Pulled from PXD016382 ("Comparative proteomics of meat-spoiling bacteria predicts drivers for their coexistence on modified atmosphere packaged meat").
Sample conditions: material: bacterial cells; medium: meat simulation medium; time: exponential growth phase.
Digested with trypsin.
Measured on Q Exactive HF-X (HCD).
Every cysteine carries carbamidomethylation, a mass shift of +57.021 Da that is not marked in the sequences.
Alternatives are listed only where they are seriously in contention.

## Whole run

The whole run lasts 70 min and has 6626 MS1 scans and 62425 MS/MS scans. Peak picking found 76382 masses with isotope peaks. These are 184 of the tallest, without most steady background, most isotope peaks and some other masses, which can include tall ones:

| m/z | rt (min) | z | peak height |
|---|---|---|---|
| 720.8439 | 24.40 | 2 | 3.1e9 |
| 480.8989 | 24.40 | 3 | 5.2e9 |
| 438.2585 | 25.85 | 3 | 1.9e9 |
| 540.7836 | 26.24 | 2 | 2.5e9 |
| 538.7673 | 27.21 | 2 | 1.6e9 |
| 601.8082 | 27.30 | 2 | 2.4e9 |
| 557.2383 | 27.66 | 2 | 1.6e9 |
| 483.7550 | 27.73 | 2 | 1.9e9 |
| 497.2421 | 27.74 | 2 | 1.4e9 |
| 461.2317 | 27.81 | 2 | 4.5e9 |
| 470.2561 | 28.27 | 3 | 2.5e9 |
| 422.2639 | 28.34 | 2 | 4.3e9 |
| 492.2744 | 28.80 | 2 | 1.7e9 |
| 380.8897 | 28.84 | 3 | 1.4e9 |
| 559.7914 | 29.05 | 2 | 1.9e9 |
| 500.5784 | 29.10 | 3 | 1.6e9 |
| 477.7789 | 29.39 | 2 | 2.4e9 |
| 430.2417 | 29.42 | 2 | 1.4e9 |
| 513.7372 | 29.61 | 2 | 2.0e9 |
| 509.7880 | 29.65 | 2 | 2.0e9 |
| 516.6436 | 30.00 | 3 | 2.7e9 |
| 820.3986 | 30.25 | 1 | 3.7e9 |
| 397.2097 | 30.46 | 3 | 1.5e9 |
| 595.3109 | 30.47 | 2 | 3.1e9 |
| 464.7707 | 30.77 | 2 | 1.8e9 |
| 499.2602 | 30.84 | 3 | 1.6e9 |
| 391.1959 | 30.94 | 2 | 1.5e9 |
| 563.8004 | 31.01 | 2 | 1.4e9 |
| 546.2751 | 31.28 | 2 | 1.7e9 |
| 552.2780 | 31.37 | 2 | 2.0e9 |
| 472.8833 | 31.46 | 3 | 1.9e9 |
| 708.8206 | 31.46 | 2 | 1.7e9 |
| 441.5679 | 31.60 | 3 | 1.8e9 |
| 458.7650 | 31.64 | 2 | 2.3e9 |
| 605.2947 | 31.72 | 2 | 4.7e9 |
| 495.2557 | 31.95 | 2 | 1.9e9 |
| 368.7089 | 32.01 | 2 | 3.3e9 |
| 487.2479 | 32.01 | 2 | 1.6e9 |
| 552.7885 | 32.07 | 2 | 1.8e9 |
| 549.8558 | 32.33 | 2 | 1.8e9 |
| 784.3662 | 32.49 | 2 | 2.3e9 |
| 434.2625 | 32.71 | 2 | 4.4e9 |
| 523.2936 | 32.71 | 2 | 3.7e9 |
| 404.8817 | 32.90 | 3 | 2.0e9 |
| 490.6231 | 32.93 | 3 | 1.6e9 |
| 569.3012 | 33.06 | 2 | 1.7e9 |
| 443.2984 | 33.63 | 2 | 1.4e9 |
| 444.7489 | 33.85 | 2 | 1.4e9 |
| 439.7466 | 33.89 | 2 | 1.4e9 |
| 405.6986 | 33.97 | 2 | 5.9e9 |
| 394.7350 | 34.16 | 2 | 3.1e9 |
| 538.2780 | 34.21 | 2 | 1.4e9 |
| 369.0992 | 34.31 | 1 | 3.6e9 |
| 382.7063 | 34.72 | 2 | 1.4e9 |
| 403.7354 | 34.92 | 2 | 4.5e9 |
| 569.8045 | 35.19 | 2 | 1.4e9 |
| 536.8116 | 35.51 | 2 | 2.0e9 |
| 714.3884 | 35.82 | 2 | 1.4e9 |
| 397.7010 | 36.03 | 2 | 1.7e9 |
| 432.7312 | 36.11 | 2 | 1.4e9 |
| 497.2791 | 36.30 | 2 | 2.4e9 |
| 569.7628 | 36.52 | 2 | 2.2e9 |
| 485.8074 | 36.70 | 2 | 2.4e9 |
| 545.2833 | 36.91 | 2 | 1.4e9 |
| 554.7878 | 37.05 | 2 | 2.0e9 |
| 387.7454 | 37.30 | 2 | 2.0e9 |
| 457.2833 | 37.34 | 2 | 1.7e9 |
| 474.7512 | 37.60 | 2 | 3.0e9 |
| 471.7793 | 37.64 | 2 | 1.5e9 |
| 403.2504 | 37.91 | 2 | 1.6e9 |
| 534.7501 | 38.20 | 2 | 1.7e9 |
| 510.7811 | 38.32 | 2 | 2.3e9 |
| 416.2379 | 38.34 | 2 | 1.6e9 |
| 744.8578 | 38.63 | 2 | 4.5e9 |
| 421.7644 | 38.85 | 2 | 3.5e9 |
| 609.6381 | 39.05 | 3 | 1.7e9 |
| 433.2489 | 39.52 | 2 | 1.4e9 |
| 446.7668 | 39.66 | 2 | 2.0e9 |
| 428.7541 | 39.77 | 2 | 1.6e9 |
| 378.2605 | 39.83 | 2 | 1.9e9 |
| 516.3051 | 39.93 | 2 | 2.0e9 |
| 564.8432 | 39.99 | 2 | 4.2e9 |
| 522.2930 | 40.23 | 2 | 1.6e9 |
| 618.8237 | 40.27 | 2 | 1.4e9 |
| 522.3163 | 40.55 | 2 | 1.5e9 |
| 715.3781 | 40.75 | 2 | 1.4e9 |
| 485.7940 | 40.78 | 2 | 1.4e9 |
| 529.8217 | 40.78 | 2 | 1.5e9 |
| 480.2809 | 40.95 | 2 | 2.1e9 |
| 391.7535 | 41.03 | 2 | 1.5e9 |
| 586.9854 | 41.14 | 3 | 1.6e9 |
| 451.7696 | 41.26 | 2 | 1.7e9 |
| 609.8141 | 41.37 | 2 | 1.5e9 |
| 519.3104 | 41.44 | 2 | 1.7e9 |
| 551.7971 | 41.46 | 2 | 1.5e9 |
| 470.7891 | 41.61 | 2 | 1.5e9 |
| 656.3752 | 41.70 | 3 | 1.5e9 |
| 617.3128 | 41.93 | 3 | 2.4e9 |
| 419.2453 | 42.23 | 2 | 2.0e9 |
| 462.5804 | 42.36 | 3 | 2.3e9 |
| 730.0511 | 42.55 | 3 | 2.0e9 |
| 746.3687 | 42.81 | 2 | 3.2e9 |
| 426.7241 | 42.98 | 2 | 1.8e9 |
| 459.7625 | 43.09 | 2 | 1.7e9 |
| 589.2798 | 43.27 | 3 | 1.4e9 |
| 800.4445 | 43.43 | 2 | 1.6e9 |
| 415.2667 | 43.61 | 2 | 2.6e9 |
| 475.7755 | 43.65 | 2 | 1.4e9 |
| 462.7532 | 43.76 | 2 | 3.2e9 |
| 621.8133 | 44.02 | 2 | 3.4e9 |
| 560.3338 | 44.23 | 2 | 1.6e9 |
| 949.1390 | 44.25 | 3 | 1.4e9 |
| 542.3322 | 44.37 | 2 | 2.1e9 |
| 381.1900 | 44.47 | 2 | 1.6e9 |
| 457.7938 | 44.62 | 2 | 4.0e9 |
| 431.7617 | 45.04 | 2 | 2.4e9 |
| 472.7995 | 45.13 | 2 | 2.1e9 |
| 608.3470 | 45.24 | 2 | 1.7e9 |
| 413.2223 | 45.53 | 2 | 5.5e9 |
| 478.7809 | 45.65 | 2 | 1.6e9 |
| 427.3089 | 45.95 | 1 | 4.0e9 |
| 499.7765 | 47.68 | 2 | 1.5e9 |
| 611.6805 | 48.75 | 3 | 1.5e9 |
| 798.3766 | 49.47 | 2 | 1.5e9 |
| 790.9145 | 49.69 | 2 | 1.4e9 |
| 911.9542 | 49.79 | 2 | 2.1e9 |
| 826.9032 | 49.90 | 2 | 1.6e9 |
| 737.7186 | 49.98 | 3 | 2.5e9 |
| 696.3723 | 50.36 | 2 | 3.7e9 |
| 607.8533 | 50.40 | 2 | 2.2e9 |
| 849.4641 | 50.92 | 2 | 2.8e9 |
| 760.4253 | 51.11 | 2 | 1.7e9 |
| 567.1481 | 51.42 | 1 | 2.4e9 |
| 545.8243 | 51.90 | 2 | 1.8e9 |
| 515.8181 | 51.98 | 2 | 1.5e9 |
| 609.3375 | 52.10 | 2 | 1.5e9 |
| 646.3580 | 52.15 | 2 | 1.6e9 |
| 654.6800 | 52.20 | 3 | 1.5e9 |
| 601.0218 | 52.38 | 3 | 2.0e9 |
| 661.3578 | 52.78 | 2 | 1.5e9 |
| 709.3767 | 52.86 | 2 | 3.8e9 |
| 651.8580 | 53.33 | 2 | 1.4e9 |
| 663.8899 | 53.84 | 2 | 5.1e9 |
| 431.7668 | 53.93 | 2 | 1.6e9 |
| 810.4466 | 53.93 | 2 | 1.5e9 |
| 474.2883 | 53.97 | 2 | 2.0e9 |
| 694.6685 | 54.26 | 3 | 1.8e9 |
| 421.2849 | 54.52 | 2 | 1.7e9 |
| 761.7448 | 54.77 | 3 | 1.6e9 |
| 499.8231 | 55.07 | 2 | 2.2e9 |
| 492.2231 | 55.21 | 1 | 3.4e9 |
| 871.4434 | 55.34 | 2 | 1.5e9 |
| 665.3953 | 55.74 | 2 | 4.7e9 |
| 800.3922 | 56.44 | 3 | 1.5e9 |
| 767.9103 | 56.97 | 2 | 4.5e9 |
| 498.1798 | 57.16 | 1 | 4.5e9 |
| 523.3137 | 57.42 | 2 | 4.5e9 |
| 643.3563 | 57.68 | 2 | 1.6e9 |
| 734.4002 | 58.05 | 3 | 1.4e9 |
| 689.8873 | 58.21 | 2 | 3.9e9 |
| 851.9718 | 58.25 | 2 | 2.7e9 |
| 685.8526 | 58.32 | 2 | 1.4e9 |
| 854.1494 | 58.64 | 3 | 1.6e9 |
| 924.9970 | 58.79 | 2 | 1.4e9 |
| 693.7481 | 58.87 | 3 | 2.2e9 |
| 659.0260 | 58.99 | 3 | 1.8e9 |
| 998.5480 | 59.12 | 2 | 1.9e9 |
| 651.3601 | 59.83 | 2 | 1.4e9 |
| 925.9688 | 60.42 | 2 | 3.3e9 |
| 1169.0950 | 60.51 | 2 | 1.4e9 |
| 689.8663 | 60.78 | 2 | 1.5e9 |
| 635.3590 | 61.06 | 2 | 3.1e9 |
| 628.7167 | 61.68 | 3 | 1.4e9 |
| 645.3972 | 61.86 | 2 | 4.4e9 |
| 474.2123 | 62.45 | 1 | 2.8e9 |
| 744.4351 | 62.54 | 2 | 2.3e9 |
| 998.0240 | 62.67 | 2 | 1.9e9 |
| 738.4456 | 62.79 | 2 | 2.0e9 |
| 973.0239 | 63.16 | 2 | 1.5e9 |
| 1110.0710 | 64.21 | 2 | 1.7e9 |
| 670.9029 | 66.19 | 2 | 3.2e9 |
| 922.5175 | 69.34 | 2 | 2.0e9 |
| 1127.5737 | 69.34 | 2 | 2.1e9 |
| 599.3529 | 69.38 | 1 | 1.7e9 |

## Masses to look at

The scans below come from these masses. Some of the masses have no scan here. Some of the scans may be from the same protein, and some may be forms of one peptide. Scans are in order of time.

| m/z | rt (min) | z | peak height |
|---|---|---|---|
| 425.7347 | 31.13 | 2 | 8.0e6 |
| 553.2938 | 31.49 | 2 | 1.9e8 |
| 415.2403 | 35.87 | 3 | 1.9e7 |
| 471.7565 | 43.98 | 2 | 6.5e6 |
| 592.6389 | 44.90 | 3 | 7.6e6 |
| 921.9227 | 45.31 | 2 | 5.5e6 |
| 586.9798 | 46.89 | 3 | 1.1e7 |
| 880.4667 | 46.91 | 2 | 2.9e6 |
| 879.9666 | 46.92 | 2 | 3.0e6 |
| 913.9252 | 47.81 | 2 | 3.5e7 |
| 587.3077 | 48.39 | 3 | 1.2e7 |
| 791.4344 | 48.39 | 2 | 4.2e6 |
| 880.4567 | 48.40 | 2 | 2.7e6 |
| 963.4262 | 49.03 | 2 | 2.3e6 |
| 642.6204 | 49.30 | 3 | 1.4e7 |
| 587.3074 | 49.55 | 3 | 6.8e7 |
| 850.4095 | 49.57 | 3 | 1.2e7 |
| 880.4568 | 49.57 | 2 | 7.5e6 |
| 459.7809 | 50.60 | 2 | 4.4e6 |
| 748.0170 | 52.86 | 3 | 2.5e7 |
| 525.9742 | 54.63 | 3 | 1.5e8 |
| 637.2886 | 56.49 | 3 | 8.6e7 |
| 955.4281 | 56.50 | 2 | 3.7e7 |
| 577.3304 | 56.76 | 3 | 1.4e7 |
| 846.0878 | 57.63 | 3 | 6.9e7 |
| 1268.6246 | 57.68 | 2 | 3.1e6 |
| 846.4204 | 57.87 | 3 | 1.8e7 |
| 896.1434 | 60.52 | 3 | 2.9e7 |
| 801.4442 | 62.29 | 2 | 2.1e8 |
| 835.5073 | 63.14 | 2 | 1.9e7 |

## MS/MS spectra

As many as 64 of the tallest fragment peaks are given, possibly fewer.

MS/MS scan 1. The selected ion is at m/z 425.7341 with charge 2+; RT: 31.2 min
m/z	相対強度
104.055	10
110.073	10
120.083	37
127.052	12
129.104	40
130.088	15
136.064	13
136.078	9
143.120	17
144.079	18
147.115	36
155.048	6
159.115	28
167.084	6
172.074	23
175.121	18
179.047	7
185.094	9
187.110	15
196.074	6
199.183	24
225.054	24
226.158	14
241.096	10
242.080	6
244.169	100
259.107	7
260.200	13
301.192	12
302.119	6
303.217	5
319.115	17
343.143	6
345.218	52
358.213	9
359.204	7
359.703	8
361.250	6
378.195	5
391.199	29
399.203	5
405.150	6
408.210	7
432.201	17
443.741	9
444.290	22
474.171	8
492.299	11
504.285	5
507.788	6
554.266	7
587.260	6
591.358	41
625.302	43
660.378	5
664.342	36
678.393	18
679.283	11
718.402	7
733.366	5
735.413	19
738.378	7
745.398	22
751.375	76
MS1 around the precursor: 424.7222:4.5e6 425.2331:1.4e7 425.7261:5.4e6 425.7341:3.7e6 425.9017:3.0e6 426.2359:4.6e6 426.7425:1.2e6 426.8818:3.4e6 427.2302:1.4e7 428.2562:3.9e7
Candidate: NGSFVTPK via the M+1 peak
Probability: 99%
Protein: LTA synthase family protein (RAK27_01145, A0AAW9K4K4)
Interpreted peaks: 120.083: Imm-F | 129.104: y1-H2O | 130.088: y1-NH3 | 144.079: a2 | 147.115: y1 | 155.048: b2-NH3 | 172.074: b2 | 226.158: y2-H2O | 241.096: b3-H2O | 242.080: b3-NH3 | 244.169: y2 | 259.107: b3 | 345.218: y3 | 359.204: y7-H2O^2 | 359.703: y7-H2O^2 iso1 | 444.290: y4 | 591.358: y5 | 660.378: y6-H2O | 678.393: y6 | 735.413: y7

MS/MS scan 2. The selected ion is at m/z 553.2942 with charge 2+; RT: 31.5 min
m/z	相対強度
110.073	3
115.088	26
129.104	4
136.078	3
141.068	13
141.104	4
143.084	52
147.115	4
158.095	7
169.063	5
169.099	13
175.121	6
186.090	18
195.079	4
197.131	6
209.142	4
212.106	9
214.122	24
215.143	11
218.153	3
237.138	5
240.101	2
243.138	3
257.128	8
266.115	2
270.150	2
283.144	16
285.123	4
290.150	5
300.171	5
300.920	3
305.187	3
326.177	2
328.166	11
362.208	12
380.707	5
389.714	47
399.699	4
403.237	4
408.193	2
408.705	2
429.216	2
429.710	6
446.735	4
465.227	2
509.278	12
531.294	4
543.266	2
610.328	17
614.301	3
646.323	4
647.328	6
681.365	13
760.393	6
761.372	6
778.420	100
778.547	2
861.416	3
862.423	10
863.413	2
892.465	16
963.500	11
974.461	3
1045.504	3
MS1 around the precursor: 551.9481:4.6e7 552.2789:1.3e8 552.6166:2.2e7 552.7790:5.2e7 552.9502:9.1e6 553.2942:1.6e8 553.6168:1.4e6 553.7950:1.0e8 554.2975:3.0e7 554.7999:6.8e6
Candidate: AAANPATFGSAK
Probability: 99%
Protein: LTA synthase family protein (RAK27_01145, A0AAW9K4K4)
Interpreted peaks: 115.088: a2 | 129.104: y1-H2O | 141.104: int(PA-CO) | 143.084: b2 | 147.115: y1 | 158.095: int(AN-CO) | 169.099: int(PA) | 186.090: int(AN) | 212.106: int(NP) | 214.122: b3 | 218.153: y2 | 257.128: int(AAN) | 270.150: int(PAT) | 283.144: int(ANP) | 300.171: a4 | 305.187: y3 | 328.166: b4 | 362.208: y4 | 380.707: y8-H2O^2 | 389.714: y8^2 | 408.193: b5-NH3 | 446.735: y9^2 | 509.278: y5 | 610.328: y6 | 681.365: y7 | 778.420: y8 | 892.465: y9 | 963.500: y10
Further peaks fit a co-eluting peptide: ELTNDQLDR (2+, m/z 552.28): 175.121: y1 | 243.138: b2 | 290.150: y2 | 403.237: y3 | 531.294: y4 | 646.323: y5 | 861.416: y7

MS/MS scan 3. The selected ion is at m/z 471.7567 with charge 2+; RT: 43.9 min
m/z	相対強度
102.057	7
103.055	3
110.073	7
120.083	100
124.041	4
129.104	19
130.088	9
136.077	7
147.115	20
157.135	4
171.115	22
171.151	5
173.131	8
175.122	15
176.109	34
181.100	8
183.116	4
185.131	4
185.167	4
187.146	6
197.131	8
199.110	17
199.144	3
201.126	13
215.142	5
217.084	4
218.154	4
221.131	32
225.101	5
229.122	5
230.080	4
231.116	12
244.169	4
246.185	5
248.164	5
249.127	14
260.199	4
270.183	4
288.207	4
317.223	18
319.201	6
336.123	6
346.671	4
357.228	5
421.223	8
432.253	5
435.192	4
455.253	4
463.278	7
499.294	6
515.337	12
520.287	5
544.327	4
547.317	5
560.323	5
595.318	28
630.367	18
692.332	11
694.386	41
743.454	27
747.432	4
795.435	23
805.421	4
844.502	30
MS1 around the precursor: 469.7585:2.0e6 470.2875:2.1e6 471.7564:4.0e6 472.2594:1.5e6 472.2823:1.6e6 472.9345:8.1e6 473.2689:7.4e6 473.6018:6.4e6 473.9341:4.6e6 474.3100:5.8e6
Candidate: FTVYDGIK
Probability: 99%
Protein: LTA synthase family protein (RAK27_01145, A0AAW9K4K4)
Interpreted peaks: 120.083: Imm-F | 129.104: y1-H2O | 130.088: y1-NH3 | 136.077: Imm-Y | 147.115: y1 | 171.115: int(GI) | 173.131: int(TV-CO) | 183.116: int(TV-H2O) | 201.126: int(TV) | 221.131: a2 | 231.116: b2-H2O | 249.127: b2 | 260.199: y2 | 317.223: y3 | 336.123: int(YDG) | 432.253: y4 | 435.192: int(VYDG) | 595.318: y5 | 694.386: y6 | 795.435: y7

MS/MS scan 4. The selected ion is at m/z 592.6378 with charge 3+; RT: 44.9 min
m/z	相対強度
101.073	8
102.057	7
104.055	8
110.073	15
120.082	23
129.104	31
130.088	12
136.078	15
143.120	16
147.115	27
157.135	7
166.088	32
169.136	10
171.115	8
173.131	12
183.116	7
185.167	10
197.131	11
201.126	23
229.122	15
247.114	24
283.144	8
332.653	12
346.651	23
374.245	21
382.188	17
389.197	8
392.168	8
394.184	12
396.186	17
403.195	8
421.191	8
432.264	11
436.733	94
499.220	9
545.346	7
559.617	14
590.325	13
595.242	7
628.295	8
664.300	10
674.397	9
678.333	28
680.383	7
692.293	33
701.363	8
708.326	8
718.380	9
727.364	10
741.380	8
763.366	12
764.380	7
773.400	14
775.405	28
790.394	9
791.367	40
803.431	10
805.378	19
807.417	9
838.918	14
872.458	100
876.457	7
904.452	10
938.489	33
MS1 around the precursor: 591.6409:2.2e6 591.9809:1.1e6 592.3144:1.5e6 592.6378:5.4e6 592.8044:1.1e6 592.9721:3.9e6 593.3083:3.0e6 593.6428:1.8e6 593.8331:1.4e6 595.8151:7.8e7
Candidate: VPFM[Oxidation]YHIPGQTN[Deamidated]GGIK
Probability: 95%
Protein: LTA synthase family protein (RAK27_01145, A0AAW9K4K4)
Interpreted peaks: 101.073: Imm-Q | 104.055: Imm-M | 110.073: Imm-H | 120.082: Imm-F | 129.104: y1-H2O | 130.088: y1-NH3 | 136.078: Imm-Y | 143.120: int(GI-CO) | 147.115: y1 | 169.136: a2 | 171.115: int(GI) | 197.131: b2 | 283.144: int(PGQ) | 374.245: y4 | 392.168: int(PFM[Oxidation]) | 396.186: b6^2 | 436.733: y9^2 | 499.220: int(PGQTN[Deamidated]) | 559.617: y15^3 | 590.325: y6 | 595.242: int(FM[Oxidation]YH) | 692.293: int(PFM[Oxidation]YH) | 718.380: y7 | 727.364: b6-CH4SO | 763.366: a6 | 775.405: y8 | 790.394: y14^2 | 791.367: b6 | 805.378: int(PFM[Oxidation]YHI) | 838.918: y15^2 | 872.458: y9 | 876.457: a7 | 904.452: b7

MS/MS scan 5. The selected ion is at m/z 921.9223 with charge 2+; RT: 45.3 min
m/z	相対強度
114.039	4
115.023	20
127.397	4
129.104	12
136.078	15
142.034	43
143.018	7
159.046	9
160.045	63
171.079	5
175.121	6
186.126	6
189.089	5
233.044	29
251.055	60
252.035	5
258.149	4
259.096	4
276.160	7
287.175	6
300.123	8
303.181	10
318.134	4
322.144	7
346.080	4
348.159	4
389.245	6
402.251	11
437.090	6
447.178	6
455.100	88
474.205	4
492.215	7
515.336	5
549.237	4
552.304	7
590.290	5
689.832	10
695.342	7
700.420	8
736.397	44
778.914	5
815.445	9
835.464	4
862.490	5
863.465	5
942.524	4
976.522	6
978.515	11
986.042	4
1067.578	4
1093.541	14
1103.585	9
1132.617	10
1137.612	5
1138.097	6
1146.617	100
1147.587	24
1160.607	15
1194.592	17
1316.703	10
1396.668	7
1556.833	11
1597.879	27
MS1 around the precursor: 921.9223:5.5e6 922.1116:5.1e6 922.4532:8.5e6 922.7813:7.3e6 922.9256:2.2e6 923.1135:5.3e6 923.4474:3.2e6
Candidate: TSEEW[Oxidation]TDYDNALVQR
Probability: 90%
Protein: LTA synthase family protein (RAK27_01145, A0AAW9K4K4)
Interpreted peaks: 136.078: Imm-Y | 171.079: b2-H2O | 175.121: y1 | 189.089: b2 | 300.123: b3-H2O | 303.181: y2 | 318.134: b3 | 402.251: y3 | 447.178: b4 | 515.336: y4 | 689.832: y11-H2O^2 | 700.420: y6 | 815.445: y7 | 978.515: y8 | 1093.541: y9 | 1194.592: y10 | 1396.668: y11

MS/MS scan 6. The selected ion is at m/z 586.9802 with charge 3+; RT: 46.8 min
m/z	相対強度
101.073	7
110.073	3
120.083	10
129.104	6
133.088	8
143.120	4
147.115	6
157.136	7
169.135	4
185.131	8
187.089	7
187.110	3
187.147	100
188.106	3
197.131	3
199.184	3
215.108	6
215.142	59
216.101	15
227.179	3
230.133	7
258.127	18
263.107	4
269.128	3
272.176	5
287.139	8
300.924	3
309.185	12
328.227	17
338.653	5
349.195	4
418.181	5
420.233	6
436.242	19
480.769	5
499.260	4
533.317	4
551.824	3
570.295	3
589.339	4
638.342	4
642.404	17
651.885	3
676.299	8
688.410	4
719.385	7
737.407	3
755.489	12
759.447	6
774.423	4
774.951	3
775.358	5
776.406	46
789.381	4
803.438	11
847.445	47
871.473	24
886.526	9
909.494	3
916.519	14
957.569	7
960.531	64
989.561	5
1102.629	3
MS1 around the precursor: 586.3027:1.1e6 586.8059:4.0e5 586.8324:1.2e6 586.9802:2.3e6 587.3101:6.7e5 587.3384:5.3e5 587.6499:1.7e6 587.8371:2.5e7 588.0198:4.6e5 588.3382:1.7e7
Candidate: VPFMYHIPGQTNGGIK
Probability: 90%
Protein: LTA synthase family protein (RAK27_01145, A0AAW9K4K4)
Interpreted peaks: 101.073: Imm-Q | 110.073: Imm-H | 120.083: Imm-F | 129.104: y1-H2O | 147.115: y1 | 169.135: a2 | 197.131: b2 | 436.242: y9^2 | 589.339: y6 | 774.423: y8 | 871.473: y9

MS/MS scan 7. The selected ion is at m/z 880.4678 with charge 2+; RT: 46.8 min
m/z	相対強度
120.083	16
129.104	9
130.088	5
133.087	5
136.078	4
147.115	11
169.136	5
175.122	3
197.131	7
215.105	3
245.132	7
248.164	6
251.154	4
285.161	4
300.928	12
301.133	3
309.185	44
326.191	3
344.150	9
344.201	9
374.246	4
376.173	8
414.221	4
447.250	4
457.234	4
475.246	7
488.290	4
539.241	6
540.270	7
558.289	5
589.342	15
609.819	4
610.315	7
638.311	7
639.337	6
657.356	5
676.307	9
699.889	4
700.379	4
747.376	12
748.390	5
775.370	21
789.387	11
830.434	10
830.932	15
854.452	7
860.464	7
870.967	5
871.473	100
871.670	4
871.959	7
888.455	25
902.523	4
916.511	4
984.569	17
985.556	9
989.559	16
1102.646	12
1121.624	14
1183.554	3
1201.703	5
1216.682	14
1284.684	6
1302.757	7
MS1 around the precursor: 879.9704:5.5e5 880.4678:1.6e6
Candidate: VPFMYHIPGQTNGGIK via the M+1 peak
Probability: 99%
Protein: LTA synthase family protein (RAK27_01145, A0AAW9K4K4)
Interpreted peaks: 120.083: Imm-F | 129.104: y1-H2O | 130.088: y1-NH3 | 136.078: Imm-Y | 147.115: y1 | 169.136: a2 | 197.131: b2 | 245.132: int(PF) | 251.154: int(HI) | 301.133: int(YH) | 326.191: b3-H2O | 344.201: b3 | 374.246: y4 | 376.173: int(PFM) | 414.221: int(YHI) | 447.250: a4 | 457.234: b4-H2O | 475.246: b4 | 488.290: y5 | 539.241: int(PFMY) | 589.342: y6 | 610.315: a5 | 638.311: b5 | 700.379: y7-NH3 | 747.376: a6 | 775.370: b6 | 789.387: int(PFMYHI) | 830.434: y15^2 | 830.932: y15^2 iso1 | 854.452: y9-NH3 | 860.464: a7 | 870.967: precursor-H2O^2 | 871.473: y9 | 888.455: b7 | 984.569: y10 | 1121.624: y11 | 1284.684: y12

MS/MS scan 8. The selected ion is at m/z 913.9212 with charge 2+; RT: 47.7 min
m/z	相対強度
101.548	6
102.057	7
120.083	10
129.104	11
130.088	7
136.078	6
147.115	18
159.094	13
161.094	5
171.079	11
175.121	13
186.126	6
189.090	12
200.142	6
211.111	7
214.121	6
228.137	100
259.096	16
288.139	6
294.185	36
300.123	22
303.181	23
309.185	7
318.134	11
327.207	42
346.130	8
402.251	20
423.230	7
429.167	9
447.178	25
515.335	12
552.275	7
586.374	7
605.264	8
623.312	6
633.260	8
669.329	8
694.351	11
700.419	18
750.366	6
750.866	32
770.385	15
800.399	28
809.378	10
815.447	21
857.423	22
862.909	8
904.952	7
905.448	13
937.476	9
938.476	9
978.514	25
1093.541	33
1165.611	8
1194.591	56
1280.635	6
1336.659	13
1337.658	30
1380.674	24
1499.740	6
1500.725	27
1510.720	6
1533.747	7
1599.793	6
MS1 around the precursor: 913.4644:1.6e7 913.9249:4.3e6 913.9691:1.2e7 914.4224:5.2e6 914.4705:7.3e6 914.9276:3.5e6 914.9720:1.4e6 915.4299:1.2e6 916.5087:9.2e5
Relative to scan 5, this peptide measures about 16.00 Da lighter. Shared peaks include scan 5's y2, y3, y4, y6, y7, y8, y9 and y10. Moved by the same mass: that scan's y11 to 1380.674.
Candidate: TSEEWTDYDNALVQR
Probability: 90%
Protein: LTA synthase family protein (RAK27_01145, A0AAW9K4K4)
Interpreted peaks: 102.057: Imm-E | 136.078: Imm-Y | 159.094: Imm-W | 161.094: a2 | 171.079: b2-H2O | 175.121: y1 | 189.090: b2 | 300.123: b3-H2O | 303.181: y2 | 318.134: b3 | 346.130: int(SEE) | 402.251: y3 | 429.167: b4-H2O | 447.178: b4 | 515.335: y4 | 586.374: y5 | 605.264: a5 | 633.260: b5 | 700.419: y6 | 815.447: y7 | 978.514: y8 | 1093.541: y9 | 1194.591: y10 | 1380.674: y11
Further peaks fit a co-eluting peptide: INVYGDNLKDAAEEFK (2+, m/z 913.47): 147.115: y1 | 228.137: b2 | 294.185: y2 | 327.207: b3 | 423.230: y3 | 552.275: y4 | 623.312: y5 | 694.351: y6 | 809.378: y7 | 937.476: y8 | 1336.659: y12

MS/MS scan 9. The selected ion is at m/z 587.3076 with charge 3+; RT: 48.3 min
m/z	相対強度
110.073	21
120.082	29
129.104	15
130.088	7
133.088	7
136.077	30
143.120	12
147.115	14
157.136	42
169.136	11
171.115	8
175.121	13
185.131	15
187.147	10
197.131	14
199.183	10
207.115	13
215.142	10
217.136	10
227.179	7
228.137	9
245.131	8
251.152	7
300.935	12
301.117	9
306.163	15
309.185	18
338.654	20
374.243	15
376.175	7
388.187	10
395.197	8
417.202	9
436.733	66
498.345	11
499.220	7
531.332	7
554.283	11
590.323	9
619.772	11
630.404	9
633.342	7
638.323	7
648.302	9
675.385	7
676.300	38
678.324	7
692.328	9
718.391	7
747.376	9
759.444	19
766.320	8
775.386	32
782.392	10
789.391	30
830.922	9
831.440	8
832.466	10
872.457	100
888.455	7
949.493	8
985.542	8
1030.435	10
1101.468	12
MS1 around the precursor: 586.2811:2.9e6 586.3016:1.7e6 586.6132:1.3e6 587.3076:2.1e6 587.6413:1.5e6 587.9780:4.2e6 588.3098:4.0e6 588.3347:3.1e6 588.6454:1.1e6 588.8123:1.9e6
Compared with scan 6, this peptide measures about 0.98 Da heavier. The peaks in common include that scan's b2 and y1. Moved by the same mass, divided by the ion's charge: that scan's y6 to 590.323, y9 to 872.457, y9^2 to 436.733.
Candidate: VPFMYHIPGQTN[Deamidated]GGIK
Probability: 98%
Protein: LTA synthase family protein (RAK27_01145, A0AAW9K4K4)
Interpreted peaks: 110.073: Imm-H | 120.082: Imm-F | 129.104: y1-H2O | 130.088: y1-NH3 | 136.077: Imm-Y | 143.120: int(GI-CO) | 147.115: y1 | 169.136: a2 | 171.115: int(GI) | 197.131: b2 | 217.136: int(PF-CO) | 228.137: int(GGI) | 245.131: int(PF) | 251.152: int(HI) | 374.243: y4 | 376.175: int(PFM) | 388.187: b6^2 | 436.733: y9^2 | 499.220: int(PGQTN[Deamidated]) | 554.283: y15^3 | 590.323: y6 | 676.300: int(PFMYH) | 782.392: y14^2 | 830.922: y15^2 | 872.457: y9 | 888.455: b7 | 985.542: y10

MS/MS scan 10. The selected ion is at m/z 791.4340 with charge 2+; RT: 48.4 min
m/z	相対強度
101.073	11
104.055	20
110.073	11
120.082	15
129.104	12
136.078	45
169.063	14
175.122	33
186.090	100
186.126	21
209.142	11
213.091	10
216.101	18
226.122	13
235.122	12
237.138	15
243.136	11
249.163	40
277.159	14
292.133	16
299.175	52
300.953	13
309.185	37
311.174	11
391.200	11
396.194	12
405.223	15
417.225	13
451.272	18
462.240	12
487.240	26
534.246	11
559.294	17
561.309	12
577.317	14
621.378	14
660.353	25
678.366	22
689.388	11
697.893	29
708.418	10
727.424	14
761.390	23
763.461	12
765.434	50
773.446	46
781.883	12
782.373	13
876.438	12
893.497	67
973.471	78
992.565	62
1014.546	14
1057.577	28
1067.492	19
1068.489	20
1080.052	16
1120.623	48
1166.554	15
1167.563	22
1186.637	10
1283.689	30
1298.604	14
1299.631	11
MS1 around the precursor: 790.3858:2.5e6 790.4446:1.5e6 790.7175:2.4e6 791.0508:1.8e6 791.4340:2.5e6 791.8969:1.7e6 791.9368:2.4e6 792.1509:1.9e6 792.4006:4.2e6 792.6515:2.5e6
Candidate: GQLYQVQGSGIYLR
Probability: 99%
Protein: GntR family transcriptional regulator (RAK27_10360, A0AAW9JZL8)
Interpreted peaks: 101.073: Imm-Q | 136.078: Imm-Y | 169.063: b2-NH3 | 175.122: y1 | 186.090: b2 | 299.175: b3 | 391.200: int(YQV) | 451.272: y3 | 462.240: b4 | 621.378: y5 | 708.418: y6 | 765.434: y7 | 893.497: y8 | 992.565: y9 | 1120.623: y10 | 1283.689: y11

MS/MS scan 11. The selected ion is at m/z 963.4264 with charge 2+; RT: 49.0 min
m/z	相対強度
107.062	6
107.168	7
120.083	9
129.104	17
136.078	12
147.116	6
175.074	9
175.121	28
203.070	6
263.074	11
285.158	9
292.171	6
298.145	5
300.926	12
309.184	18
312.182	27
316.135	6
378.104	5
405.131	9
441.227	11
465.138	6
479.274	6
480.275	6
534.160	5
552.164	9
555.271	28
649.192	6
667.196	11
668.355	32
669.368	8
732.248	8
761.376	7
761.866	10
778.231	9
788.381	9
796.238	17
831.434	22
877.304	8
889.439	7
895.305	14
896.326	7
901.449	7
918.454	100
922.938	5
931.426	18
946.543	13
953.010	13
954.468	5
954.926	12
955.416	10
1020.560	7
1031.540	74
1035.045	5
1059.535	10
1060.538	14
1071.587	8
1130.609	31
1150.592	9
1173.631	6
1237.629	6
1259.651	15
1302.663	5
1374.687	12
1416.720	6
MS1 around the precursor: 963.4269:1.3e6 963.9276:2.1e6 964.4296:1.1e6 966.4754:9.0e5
Candidate: DSSDM[Oxidation]DEVISYLNEHR
Probability: 99%
Protein: LTA synthase family protein (RAK27_01145, A0AAW9K4K4)
Interpreted peaks: 136.078: Imm-Y | 175.074: a2 | 175.121: y1 | 203.070: b2 | 263.074: int(DM[Oxidation]) | 312.182: y2 | 378.104: int(DM[Oxidation]D) | 405.131: b4 | 441.227: y3 | 465.138: int(SDM[Oxidation]D) | 534.160: b5-H2O | 552.164: b5 | 555.271: y4 | 667.196: b6 | 668.355: y5 | 778.231: b7-H2O | 796.238: b7 | 877.304: b8-H2O | 895.305: b8 | 918.454: y7 | 931.426: precursor-CH4SO^2 | 1031.540: y8 | 1130.609: y9 | 1259.651: y10 | 1374.687: y11

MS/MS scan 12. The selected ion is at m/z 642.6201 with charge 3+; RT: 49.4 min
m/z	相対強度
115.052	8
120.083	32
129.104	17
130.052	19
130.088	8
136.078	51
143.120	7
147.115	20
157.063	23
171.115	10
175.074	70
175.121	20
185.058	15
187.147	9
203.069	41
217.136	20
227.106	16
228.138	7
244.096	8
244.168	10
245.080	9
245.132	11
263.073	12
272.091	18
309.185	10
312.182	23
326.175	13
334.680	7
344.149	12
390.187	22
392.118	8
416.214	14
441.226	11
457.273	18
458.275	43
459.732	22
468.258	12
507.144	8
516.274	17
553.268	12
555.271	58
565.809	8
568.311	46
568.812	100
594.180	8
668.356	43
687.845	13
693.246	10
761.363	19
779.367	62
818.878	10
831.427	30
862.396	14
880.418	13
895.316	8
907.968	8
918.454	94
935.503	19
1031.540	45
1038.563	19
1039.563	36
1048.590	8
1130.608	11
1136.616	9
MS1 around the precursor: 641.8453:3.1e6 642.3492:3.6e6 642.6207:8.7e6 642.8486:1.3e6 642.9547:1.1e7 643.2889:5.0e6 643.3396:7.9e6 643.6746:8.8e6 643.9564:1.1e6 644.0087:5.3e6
Same neutral mass as scan 11, at another charge and at about the same time. Recurring here: scan 11's y1, y2, y3, y4, y5, y7, y8 and y9.
Candidate: DSSDM[Oxidation]DEVISYLNEHR
Probability: 99%
Protein: LTA synthase family protein (RAK27_01145, A0AAW9K4K4)
Interpreted peaks: 136.078: Imm-Y | 175.074: a2 | 175.121: y1 | 185.058: b2-H2O | 203.069: b2 | 228.138: int(LN) | 244.096: int(NE) | 245.080: int(DE) | 263.073: int(DM[Oxidation]) | 272.091: b3-H2O | 312.182: y2 | 334.680: y5^2 | 344.149: int(DEV) | 392.118: int(M[Oxidation]DE) | 416.214: y6^2 | 441.226: y3 | 459.732: y7^2 | 507.144: int(DM[Oxidation]DE) | 516.274: y8^2 | 555.271: y4 | 565.809: y9^2 | 668.356: y5 | 687.845: y11^2 | 761.363: y12^2 | 818.878: y13^2 | 831.427: y6 | 862.396: y14^2 | 895.316: b8 | 918.454: y7 | 1031.540: y8 | 1130.608: y9

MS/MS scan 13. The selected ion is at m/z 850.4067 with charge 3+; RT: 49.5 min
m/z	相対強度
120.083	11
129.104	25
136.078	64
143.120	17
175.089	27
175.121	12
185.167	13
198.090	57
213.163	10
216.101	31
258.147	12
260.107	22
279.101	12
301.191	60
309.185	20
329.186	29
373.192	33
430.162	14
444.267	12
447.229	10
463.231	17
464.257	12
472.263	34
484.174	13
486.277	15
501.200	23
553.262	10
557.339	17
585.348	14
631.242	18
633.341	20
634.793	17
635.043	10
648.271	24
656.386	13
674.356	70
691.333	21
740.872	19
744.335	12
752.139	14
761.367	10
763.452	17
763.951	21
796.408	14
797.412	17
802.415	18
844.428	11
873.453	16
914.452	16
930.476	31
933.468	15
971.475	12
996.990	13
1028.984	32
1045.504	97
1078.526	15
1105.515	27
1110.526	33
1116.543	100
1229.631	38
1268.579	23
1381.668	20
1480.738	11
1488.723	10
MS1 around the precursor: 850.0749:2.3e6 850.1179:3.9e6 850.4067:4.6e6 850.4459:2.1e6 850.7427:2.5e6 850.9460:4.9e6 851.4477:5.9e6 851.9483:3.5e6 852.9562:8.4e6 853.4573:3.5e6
Candidate: ASGLYDNSM[Oxidation]IVLYGDHYGISNSR via the M+1 peak
Probability: 99%
Protein: LTA synthase family protein (RAK27_01145, A0AAW9K4K4)
Interpreted peaks: 136.078: Imm-Y | 175.121: y1 | 198.090: b3-H2O | 216.101: b3 | 258.147: int(SGL) | 301.191: a4 | 329.186: b4 | 463.231: y4 | 553.262: y10^2 | 633.341: y6 | 634.793: y11^2 | 691.333: y12^2 | 740.872: y13^2 | 796.408: y7 | 797.412: y14^2 | 914.452: y16^2 | 933.468: y8 | 971.475: y17^2 | 996.990: y18-CH4SO^2 | 1028.984: y18^2 | 1078.526: y19-CH4SO^2 | 1105.515: y10 | 1110.526: y19^2 | 1268.579: y11 | 1381.668: y12 | 1480.738: y13

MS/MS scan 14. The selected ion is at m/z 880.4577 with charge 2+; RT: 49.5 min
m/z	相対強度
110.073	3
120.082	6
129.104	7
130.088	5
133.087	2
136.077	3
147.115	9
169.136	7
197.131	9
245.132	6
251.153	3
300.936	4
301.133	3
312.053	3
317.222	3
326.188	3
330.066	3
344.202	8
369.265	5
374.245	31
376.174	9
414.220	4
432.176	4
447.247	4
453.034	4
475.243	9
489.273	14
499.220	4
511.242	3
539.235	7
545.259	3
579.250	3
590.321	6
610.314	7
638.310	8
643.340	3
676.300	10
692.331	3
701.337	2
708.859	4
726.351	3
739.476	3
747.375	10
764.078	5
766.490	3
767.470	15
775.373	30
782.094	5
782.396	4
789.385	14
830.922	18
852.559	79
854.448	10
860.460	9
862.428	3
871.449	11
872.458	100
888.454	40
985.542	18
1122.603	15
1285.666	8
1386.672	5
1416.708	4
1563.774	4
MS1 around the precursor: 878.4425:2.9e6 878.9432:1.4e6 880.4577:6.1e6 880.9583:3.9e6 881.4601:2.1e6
Same neutral mass as scan 9, in a different charge state. Shared peaks include scan 9's b7, y1, y4, y6, y9, y10, y14^2 and y15^2.
Candidate: VPFMYHIPGQTN[Deamidated]GGIK
Probability: 99%
Protein: LTA synthase family protein (RAK27_01145, A0AAW9K4K4)
Interpreted peaks: 110.073: Imm-H | 120.082: Imm-F | 129.104: y1-H2O | 130.088: y1-NH3 | 136.077: Imm-Y | 147.115: y1 | 169.136: a2 | 197.131: b2 | 245.132: int(PF) | 251.153: int(HI) | 301.133: int(YH) | 317.222: y3 | 326.188: b3-H2O | 344.202: b3 | 374.245: y4 | 376.174: int(PFM) | 414.220: int(YHI) | 432.176: int(MYH) | 447.247: a4 | 475.243: b4 | 489.273: y5 | 499.220: int(PGQTN[Deamidated]) | 545.259: int(MYHI) | 579.250: int(FMYH) | 590.321: y6 | 610.314: a5 | 638.310: b5 | 643.340: y12^2 | 676.300: int(PFMYH) | 708.859: y13^2 | 747.375: a6 | 775.373: b6 | 782.396: y14^2 | 789.385: int(PFMYHI) | 830.922: y15^2 | 854.448: y9-H2O | 860.460: a7 | 871.449: precursor-H2O^2 | 872.458: y9 | 888.454: b7 | 985.542: y10 | 1122.603: y11 | 1285.666: y12 | 1386.672: b12 | 1416.708: y13 | 1563.774: y14

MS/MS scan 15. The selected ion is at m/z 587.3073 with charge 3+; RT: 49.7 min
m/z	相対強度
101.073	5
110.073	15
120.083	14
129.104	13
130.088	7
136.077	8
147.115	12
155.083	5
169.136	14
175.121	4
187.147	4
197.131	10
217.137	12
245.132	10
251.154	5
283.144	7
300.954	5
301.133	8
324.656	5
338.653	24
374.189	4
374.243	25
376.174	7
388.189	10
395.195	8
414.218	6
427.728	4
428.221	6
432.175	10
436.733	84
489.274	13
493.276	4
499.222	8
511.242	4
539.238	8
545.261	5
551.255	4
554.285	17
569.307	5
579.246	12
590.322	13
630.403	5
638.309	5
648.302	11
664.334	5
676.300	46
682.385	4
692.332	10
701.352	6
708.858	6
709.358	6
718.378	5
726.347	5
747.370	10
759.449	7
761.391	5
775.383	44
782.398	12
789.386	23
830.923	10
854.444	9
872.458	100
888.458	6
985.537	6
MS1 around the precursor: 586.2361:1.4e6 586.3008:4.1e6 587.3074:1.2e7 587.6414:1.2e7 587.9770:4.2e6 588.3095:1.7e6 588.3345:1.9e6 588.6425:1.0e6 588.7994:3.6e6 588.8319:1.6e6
The same neutral mass as scan 14, at another charge and at about the same time. The peaks in common include scan 14's y4, y5, y6, y9, y10, y13^2, y14^2 and y15^2.
Candidate: VPFMYHIPGQTN[Deamidated]GGIK
Probability: 99%
Protein: LTA synthase family protein (RAK27_01145, A0AAW9K4K4)
Interpreted peaks: 101.073: Imm-Q | 110.073: Imm-H | 120.083: Imm-F | 129.104: y1-H2O | 130.088: y1-NH3 | 136.077: Imm-Y | 147.115: y1 | 155.083: int(PG) | 169.136: a2 | 197.131: b2 | 217.137: int(PF-CO) | 245.132: int(PF) | 251.154: int(HI) | 283.144: int(PGQ) | 301.133: int(YH) | 374.243: y4 | 376.174: int(PFM) | 388.189: b6^2 | 414.218: int(YHI) | 427.728: y9-H2O^2 | 428.221: y9-NH3^2 | 432.175: int(MYH) | 436.733: y9^2 | 489.274: y5 | 493.276: y10^2 | 499.222: int(PGQTN[Deamidated]) | 539.238: int(PFMY) | 545.261: int(MYHI) | 554.285: y15^3 | 579.246: int(FMYH) | 590.322: y6 | 638.309: b5 | 676.300: int(PFMYH) | 701.352: y7-NH3 | 708.858: y13^2 | 709.358: y13^2 iso1 | 718.378: y7 | 782.398: y14^2 | 789.386: int(PFMYHI) | 830.923: y15^2 | 854.444: y9-H2O | 872.458: y9 | 888.458: b7 | 985.537: y10

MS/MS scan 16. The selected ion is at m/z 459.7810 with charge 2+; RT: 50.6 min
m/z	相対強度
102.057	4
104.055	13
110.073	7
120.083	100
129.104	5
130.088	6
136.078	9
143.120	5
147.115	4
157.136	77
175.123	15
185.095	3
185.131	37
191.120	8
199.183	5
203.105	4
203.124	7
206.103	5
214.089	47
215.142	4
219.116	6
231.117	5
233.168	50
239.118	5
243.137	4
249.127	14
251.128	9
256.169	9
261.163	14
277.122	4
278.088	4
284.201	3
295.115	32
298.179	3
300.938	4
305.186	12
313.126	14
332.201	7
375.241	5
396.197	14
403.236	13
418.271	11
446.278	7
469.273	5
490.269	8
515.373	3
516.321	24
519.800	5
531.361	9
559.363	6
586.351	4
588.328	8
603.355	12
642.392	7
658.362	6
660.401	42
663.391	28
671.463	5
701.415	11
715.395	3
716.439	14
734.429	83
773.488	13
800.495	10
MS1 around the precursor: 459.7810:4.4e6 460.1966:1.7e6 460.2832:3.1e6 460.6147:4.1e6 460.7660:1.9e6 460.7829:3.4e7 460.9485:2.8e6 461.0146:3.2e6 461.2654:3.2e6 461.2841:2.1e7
Candidate: AIAFLVER
Probability: 95%
Protein: GntR family transcriptional regulator (RAK27_10360, A0AAW9JZL8)
Interpreted peaks: 102.057: Imm-E | 120.083: Imm-F | 157.136: a2 | 175.123: y1 | 185.131: b2 | 191.120: int(AF-CO) | 219.116: int(AF) | 233.168: int(FL-CO) | 256.169: b3 | 261.163: int(FL) | 332.201: y5^2 | 403.236: b4 | 516.321: b5 | 663.391: y5 | 734.429: y6
Further peaks fit a co-eluting peptide: TTLLDSLR (2+, m/z 459.77): 203.105: b2 | 375.241: y3 | 490.269: y4 | 603.355: y5 | 716.439: y6

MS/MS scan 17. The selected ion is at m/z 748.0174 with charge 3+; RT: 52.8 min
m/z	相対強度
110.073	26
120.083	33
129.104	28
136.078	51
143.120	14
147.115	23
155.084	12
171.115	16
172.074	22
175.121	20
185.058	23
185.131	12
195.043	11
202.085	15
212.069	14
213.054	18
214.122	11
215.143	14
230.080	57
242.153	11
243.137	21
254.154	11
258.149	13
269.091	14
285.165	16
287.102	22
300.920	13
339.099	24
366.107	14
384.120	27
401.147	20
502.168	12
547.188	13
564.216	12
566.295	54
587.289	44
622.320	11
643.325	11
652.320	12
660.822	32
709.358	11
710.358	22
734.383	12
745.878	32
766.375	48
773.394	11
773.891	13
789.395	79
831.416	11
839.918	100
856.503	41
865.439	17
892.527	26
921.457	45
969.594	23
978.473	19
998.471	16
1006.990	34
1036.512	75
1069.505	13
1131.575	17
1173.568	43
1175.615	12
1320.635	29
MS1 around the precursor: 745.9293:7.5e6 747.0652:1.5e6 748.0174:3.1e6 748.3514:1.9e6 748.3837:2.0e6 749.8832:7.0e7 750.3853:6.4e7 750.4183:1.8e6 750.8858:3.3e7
Candidate: DNGNYTSAVFHGNVGSFWNR
Probability: 99%
Protein: LTA synthase family protein (RAK27_01145, A0AAW9K4K4)
Interpreted peaks: 110.073: Imm-H | 120.083: Imm-F | 136.078: Imm-Y | 143.120: int(AV-CO) | 171.115: int(AV) | 172.074: int(NG) | 175.121: y1 | 202.085: a2 | 212.069: b2-H2O | 213.054: b2-NH3 | 214.122: int(NV) | 230.080: b2 | 258.149: int(SAV) | 269.091: b3-H2O | 287.102: b3 | 384.120: b4-NH3 | 401.147: b4 | 547.188: b5-NH3 | 564.216: b5 | 587.289: y10^2 | 622.320: y4 | 660.822: y11^2 | 709.358: y5 | 710.358: y12^2 | 745.878: y13^2 | 766.375: y6 | 789.395: y14^2 | 831.416: y15-NH3^2 | 839.918: y15^2 | 865.439: y7 | 921.457: y16^2 | 978.473: y17^2 | 998.471: y18-NH3^2 | 1006.990: y18^2 | 1036.512: y9 | 1173.568: y10 | 1320.635: y11

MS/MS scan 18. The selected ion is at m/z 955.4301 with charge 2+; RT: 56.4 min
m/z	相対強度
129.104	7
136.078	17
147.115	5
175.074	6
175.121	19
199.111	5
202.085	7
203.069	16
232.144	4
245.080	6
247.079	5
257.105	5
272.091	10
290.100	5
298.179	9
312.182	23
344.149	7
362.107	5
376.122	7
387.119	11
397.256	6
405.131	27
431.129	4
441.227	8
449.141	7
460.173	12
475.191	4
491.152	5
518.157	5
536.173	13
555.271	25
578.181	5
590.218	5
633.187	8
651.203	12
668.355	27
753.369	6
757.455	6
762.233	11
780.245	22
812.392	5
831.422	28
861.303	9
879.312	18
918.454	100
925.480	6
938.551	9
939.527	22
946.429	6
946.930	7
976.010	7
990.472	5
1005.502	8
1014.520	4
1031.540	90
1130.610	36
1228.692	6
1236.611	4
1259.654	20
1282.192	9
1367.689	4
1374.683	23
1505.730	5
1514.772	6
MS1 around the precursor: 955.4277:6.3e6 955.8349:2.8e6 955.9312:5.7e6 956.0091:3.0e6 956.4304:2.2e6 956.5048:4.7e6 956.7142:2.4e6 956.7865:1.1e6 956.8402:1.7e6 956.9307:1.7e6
Compared with scan 11, the neutral mass is about 15.99 Da lighter. Recurring here: that scan's y3, y4, y5, y7, y8, y9, y10 and y11. Moved by the same mass: scan 11's b5 to 536.173, b6 to 651.203, b7 to 780.245, b8 to 879.312.
Candidate: DSSDMDEVISYLNEHR
Probability: 99%
Protein: LTA synthase family protein (RAK27_01145, A0AAW9K4K4)
Interpreted peaks: 136.078: Imm-Y | 175.074: a2 | 175.121: y1 | 203.069: b2 | 245.080: int(DE) | 247.079: int(DM) | 272.091: b3-H2O | 290.100: b3 | 312.182: y2 | 344.149: int(DEV) | 362.107: int(DMD) | 376.122: int(MDE) | 387.119: b4-H2O | 405.131: b4 | 441.227: y3 | 449.141: int(SDMD) | 475.191: int(MDEV) | 491.152: int(DMDE) | 518.157: b5-H2O | 536.173: b5 | 555.271: y4 | 633.187: b6-H2O | 651.203: b6 | 668.355: y5 | 753.369: y12^2 | 762.233: b7-H2O | 780.245: b7 | 831.422: y6 | 861.303: b8-H2O | 879.312: b8 | 918.454: y7 | 946.429: precursor-H2O^2 | 946.930: precursor-H2O^2 iso1 | 1014.520: y8-NH3 | 1031.540: y8 | 1130.610: y9 | 1259.654: y10 | 1374.683: y11 | 1505.730: y12

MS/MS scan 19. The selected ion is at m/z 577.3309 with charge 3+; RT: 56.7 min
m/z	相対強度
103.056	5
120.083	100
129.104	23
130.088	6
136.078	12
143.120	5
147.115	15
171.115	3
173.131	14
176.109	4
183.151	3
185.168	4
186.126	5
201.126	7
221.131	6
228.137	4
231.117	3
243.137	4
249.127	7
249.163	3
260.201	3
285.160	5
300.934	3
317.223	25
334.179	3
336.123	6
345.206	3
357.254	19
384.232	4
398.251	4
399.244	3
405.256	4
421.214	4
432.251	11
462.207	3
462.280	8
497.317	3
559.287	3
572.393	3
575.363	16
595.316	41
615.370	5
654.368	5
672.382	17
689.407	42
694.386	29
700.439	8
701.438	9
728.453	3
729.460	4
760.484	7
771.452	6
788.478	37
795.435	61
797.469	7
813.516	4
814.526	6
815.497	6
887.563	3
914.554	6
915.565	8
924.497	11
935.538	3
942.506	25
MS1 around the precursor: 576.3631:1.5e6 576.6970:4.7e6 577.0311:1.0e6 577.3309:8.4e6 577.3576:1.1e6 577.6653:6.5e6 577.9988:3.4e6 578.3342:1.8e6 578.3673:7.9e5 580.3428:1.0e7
Relative to scan 3, this peptide measures about 787.47 Da heavier. The peaks in common include scan 3's y1, y2, y3, y4, y5, y6 and y7.
Candidate: KYLGLNVFTVYDGIK
Probability: 99%
Protein: LTA synthase family protein (RAK27_01145, A0AAW9K4K4)
Interpreted peaks: 120.083: Imm-F | 129.104: y1-H2O | 130.088: y1-NH3 | 136.078: Imm-Y | 143.120: int(LG-CO) | 147.115: y1 | 171.115: int(LG) | 173.131: int(TV-CO) | 201.126: int(TV) | 221.131: int(FT-CO) | 228.137: int(LN) | 231.117: int(FT-H2O) | 249.127: int(FT) | 260.201: y2 | 285.160: int(GLN) | 317.223: y3 | 334.179: int(YLG) | 336.123: int(YDG) | 345.206: b6^2 | 384.232: int(GLNV) | 405.256: b3 | 432.251: y4 | 462.280: b4 | 575.363: b5 | 595.316: y5 | 654.368: y12-H2O^2 | 672.382: b6-NH3 | 689.407: b6 | 694.386: y6 | 760.484: a7 | 771.452: b7-NH3 | 788.478: b7 | 795.435: y7 | 924.497: y8-H2O | 942.506: y8

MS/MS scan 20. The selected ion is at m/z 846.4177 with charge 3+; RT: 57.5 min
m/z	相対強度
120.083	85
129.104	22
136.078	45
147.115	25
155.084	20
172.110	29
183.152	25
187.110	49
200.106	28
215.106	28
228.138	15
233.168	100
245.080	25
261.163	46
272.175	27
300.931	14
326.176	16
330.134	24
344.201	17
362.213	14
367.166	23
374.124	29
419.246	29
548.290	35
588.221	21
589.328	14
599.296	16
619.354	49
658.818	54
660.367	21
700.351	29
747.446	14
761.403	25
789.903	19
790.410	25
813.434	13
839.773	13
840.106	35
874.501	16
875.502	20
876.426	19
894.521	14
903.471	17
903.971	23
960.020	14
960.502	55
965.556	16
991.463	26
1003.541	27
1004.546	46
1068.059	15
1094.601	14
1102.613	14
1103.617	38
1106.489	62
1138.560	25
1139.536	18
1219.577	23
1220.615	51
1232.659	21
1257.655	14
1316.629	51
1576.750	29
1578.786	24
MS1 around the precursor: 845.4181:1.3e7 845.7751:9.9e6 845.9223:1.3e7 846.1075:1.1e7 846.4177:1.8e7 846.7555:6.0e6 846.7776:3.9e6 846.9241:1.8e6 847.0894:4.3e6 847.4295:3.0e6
Candidate: FLTVTNHFPYPLDDDNVEFPR via the M+1 peak
Probability: 99%
Protein: LTA synthase family protein (RAK27_01145, A0AAW9K4K4)
Interpreted peaks: 120.083: Imm-F | 136.078: Imm-Y | 233.168: a2 | 261.163: b2 | 272.175: y2 | 326.176: int(PLD) | 344.201: b3-H2O | 362.213: b3 | 419.246: y3 | 548.290: y4 | 658.818: y11^2 | 761.403: y6 | 813.434: b7 | 876.426: y7 | 960.502: b8 | 991.463: y8 | 1106.489: y9 | 1219.577: y10 | 1220.615: b10 | 1316.629: y11 | 1576.750: y13

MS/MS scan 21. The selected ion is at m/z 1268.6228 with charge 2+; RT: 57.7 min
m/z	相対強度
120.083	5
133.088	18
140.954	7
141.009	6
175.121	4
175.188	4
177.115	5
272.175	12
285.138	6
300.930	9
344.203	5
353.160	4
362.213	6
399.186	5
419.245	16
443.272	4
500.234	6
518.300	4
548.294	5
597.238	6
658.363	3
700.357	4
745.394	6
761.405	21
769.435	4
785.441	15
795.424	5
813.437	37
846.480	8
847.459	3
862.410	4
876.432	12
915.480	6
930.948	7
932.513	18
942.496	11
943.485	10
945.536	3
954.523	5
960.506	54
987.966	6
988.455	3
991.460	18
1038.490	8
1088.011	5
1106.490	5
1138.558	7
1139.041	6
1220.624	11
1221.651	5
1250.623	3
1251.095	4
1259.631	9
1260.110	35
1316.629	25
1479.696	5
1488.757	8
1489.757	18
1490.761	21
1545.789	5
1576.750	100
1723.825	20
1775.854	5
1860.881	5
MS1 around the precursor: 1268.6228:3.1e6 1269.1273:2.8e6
Candidate: FLTVTNHFPYPLDDDNVEFPR
Probability: 99%
Protein: LTA synthase family protein (RAK27_01145, A0AAW9K4K4)
Interpreted peaks: 120.083: Imm-F | 175.121: y1 | 272.175: y2 | 285.138: int(HF) | 344.203: b3-H2O | 353.160: int(TNH) | 362.213: b3 | 399.186: int(NHF) | 419.245: y3 | 443.272: b4-H2O | 500.234: int(TNHF) | 548.294: y4 | 658.363: b6-H2O | 761.405: y6 | 785.441: a7 | 795.424: b7-H2O | 813.437: b7 | 862.410: y14^2 | 876.432: y7 | 930.948: y15^2 | 932.513: a8 | 942.496: b8-H2O | 943.485: b8-NH3 | 960.506: b8 | 987.966: y16^2 | 991.460: y8 | 1038.490: y17^2 | 1106.490: y9 | 1138.558: y19^2 | 1220.624: b10 | 1259.631: precursor-H2O^2 | 1260.110: precursor-NH3^2 | 1316.629: y11 | 1479.696: y12 | 1545.789: b13 | 1576.750: y13 | 1723.825: y14 | 1775.854: b15 | 1860.881: y15

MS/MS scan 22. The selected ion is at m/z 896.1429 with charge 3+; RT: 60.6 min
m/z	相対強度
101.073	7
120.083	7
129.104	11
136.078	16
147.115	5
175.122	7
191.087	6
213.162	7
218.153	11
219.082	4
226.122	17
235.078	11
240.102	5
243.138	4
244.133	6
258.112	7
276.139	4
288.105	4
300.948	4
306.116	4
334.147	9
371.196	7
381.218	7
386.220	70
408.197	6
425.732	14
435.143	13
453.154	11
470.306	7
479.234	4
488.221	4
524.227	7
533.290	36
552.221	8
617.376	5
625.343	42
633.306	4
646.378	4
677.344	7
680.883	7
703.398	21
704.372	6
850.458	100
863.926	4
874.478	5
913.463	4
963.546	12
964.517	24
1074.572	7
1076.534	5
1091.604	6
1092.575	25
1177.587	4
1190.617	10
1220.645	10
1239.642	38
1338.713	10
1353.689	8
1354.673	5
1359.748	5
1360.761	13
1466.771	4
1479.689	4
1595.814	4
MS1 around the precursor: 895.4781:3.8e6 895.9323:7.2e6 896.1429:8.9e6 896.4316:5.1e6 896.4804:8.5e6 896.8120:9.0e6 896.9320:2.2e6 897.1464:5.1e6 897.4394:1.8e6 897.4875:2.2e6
Candidate: DKLLFQESTQYLEQLPQPFYAK
Probability: 99%
Protein: LTA synthase family protein (RAK27_01145, A0AAW9K4K4)
Interpreted peaks: 101.073: Imm-Q | 120.083: Imm-F | 129.104: y1-H2O | 136.078: Imm-Y | 147.115: y1 | 218.153: y2 | 226.122: b2-H2O | 240.102: int(QE-H2O) | 243.138: int(LE) | 244.133: b2 | 258.112: int(QE) | 276.139: int(FQ) | 371.196: int(LEQ) | 381.218: y3 | 408.197: int(PFY) | 425.732: y7^2 | 470.306: b4 | 479.234: int(PFYA) | 617.376: b5 | 625.343: y5 | 677.344: b11^2 | 850.458: y7 | 874.478: b7 | 963.546: y8 | 1074.572: y9-NH3 | 1091.604: y9 | 1190.617: b10 | 1220.645: y10 | 1353.689: b11 | 1466.771: b12 | 1595.814: b13
Further peaks fit a co-eluting peptide: SMSM[Oxidation]VFQNFGLFPNR (2+, m/z 895.93): 175.122: y1 | 219.082: b2 | 306.116: b3 | 386.220: y3 | 453.154: b4 | 533.290: y4 | 552.221: b5 | 646.378: y5 | 703.398: y6 | 964.517: y8 | 1092.575: y9 | 1239.642: y10 | 1338.713: y11

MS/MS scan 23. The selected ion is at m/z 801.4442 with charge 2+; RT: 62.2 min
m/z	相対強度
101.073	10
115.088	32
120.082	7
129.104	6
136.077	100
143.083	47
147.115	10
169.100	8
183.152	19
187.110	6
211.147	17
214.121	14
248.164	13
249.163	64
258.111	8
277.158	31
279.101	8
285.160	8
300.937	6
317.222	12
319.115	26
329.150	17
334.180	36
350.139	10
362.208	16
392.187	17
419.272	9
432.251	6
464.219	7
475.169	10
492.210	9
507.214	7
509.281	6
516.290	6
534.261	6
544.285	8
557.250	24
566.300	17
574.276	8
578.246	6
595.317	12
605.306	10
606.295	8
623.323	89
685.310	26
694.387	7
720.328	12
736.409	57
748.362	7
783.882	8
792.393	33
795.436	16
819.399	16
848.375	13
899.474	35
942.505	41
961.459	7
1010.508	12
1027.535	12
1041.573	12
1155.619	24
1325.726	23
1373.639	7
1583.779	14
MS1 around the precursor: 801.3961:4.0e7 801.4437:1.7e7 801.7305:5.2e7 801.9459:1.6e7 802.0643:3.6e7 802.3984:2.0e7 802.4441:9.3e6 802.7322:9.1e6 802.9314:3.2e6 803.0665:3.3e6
Relative to scan 19, this peptide measures about 128.10 Da lighter. The peaks in common include that scan's y1, y3, y4, y5, y6, y7 and y8. Shifted by that mass: scan 19's b3 to 277.158 (b2 here), b4 to 334.180 (b3 here).
Candidate: YLGLNVFTVYDGIK
Probability: 99%
Protein: LTA synthase family protein (RAK27_01145, A0AAW9K4K4)
Interpreted peaks: 120.082: Imm-F | 129.104: y1-H2O | 136.077: Imm-Y | 147.115: y1 | 249.163: a2 | 277.158: b2 | 285.160: int(GLN) | 317.222: y3 | 334.180: b3 | 432.251: y4 | 544.285: b5-NH3 | 595.317: y5 | 694.387: y6 | 795.436: y7 | 942.505: y8 | 1041.573: y9 | 1155.619: y10 | 1325.726: y12

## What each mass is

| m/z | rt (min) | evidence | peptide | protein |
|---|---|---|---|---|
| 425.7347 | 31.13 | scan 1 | NGSFVTPK via the M+1 peak | LTA synthase family protein (A0AAW9K4K4) |
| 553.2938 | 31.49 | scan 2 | AAANPATFGSAK | LTA synthase family protein (A0AAW9K4K4) |
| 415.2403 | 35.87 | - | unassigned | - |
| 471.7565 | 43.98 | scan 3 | FTVYDGIK | LTA synthase family protein (A0AAW9K4K4) |
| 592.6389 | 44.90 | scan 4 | VPFM[Oxidation]YHIPGQTN[Deamidated]GGIK | LTA synthase family protein (A0AAW9K4K4) |
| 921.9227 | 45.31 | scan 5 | TSEEW[Oxidation]TDYDNALVQR | LTA synthase family protein (A0AAW9K4K4) |
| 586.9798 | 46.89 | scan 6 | VPFMYHIPGQTNGGIK | LTA synthase family protein (A0AAW9K4K4) |
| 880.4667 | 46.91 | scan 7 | VPFMYHIPGQTNGGIK via the M+1 peak | LTA synthase family protein (A0AAW9K4K4) |
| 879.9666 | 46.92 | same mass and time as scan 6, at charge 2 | VPFMYHIPGQTNGGIK | LTA synthase family protein (A0AAW9K4K4) |
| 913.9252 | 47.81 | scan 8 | TSEEWTDYDNALVQR | LTA synthase family protein (A0AAW9K4K4) |
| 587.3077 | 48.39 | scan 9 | VPFMYHIPGQTN[Deamidated]GGIK | LTA synthase family protein (A0AAW9K4K4) |
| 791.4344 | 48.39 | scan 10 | GQLYQVQGSGIYLR | GntR family transcriptional regulator (A0AAW9JZL8) |
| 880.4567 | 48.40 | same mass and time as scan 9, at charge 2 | VPFMYHIPGQTN[Deamidated]GGIK | LTA synthase family protein (A0AAW9K4K4) |
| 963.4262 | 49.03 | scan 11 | DSSDM[Oxidation]DEVISYLNEHR | LTA synthase family protein (A0AAW9K4K4) |
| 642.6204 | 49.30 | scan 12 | DSSDM[Oxidation]DEVISYLNEHR | LTA synthase family protein (A0AAW9K4K4) |
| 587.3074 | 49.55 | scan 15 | VPFMYHIPGQTN[Deamidated]GGIK | LTA synthase family protein (A0AAW9K4K4) |
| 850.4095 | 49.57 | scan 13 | ASGLYDNSM[Oxidation]IVLYGDHYGISNSR via the M+1 peak | LTA synthase family protein (A0AAW9K4K4) |
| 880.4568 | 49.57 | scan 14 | VPFMYHIPGQTN[Deamidated]GGIK | LTA synthase family protein (A0AAW9K4K4) |
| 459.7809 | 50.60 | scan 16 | AIAFLVER | GntR family transcriptional regulator (A0AAW9JZL8) |
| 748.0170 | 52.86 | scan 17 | DNGNYTSAVFHGNVGSFWNR | LTA synthase family protein (A0AAW9K4K4) |
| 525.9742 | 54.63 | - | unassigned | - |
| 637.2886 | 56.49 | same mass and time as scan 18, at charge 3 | DSSDMDEVISYLNEHR | LTA synthase family protein (A0AAW9K4K4) |
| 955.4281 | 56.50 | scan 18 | DSSDMDEVISYLNEHR | LTA synthase family protein (A0AAW9K4K4) |
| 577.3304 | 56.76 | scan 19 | KYLGLNVFTVYDGIK | LTA synthase family protein (A0AAW9K4K4) |
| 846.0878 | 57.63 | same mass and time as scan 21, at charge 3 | FLTVTNHFPYPLDDDNVEFPR | LTA synthase family protein (A0AAW9K4K4) |
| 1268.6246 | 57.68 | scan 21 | FLTVTNHFPYPLDDDNVEFPR | LTA synthase family protein (A0AAW9K4K4) |
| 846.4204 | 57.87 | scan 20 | FLTVTNHFPYPLDDDNVEFPR via the M+1 peak | LTA synthase family protein (A0AAW9K4K4) |
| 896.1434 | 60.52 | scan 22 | DKLLFQESTQYLEQLPQPFYAK | LTA synthase family protein (A0AAW9K4K4) |
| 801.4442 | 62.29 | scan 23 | YLGLNVFTVYDGIK | LTA synthase family protein (A0AAW9K4K4) |
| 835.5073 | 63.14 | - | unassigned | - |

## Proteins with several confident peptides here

- Scans 1, 2, 3, 4, 5, 6, 7, 8, 9, 11, 12, 13, 14, 15, 17, 18, 19, 20, 21, 22 and 23: 12 peptides of LTA synthase family protein (RAK27_01145, A0AAW9K4K4). These scans cover residues 198-212, 224-251, 348-367, 399-441, 472-494, 505-535 and 582-589 of its 724 residues.
- Scans 10 and 16: 2 peptides of GntR family transcriptional regulator (RAK27_10360, A0AAW9JZL8). These scans cover residues 45-66 of its 237 residues.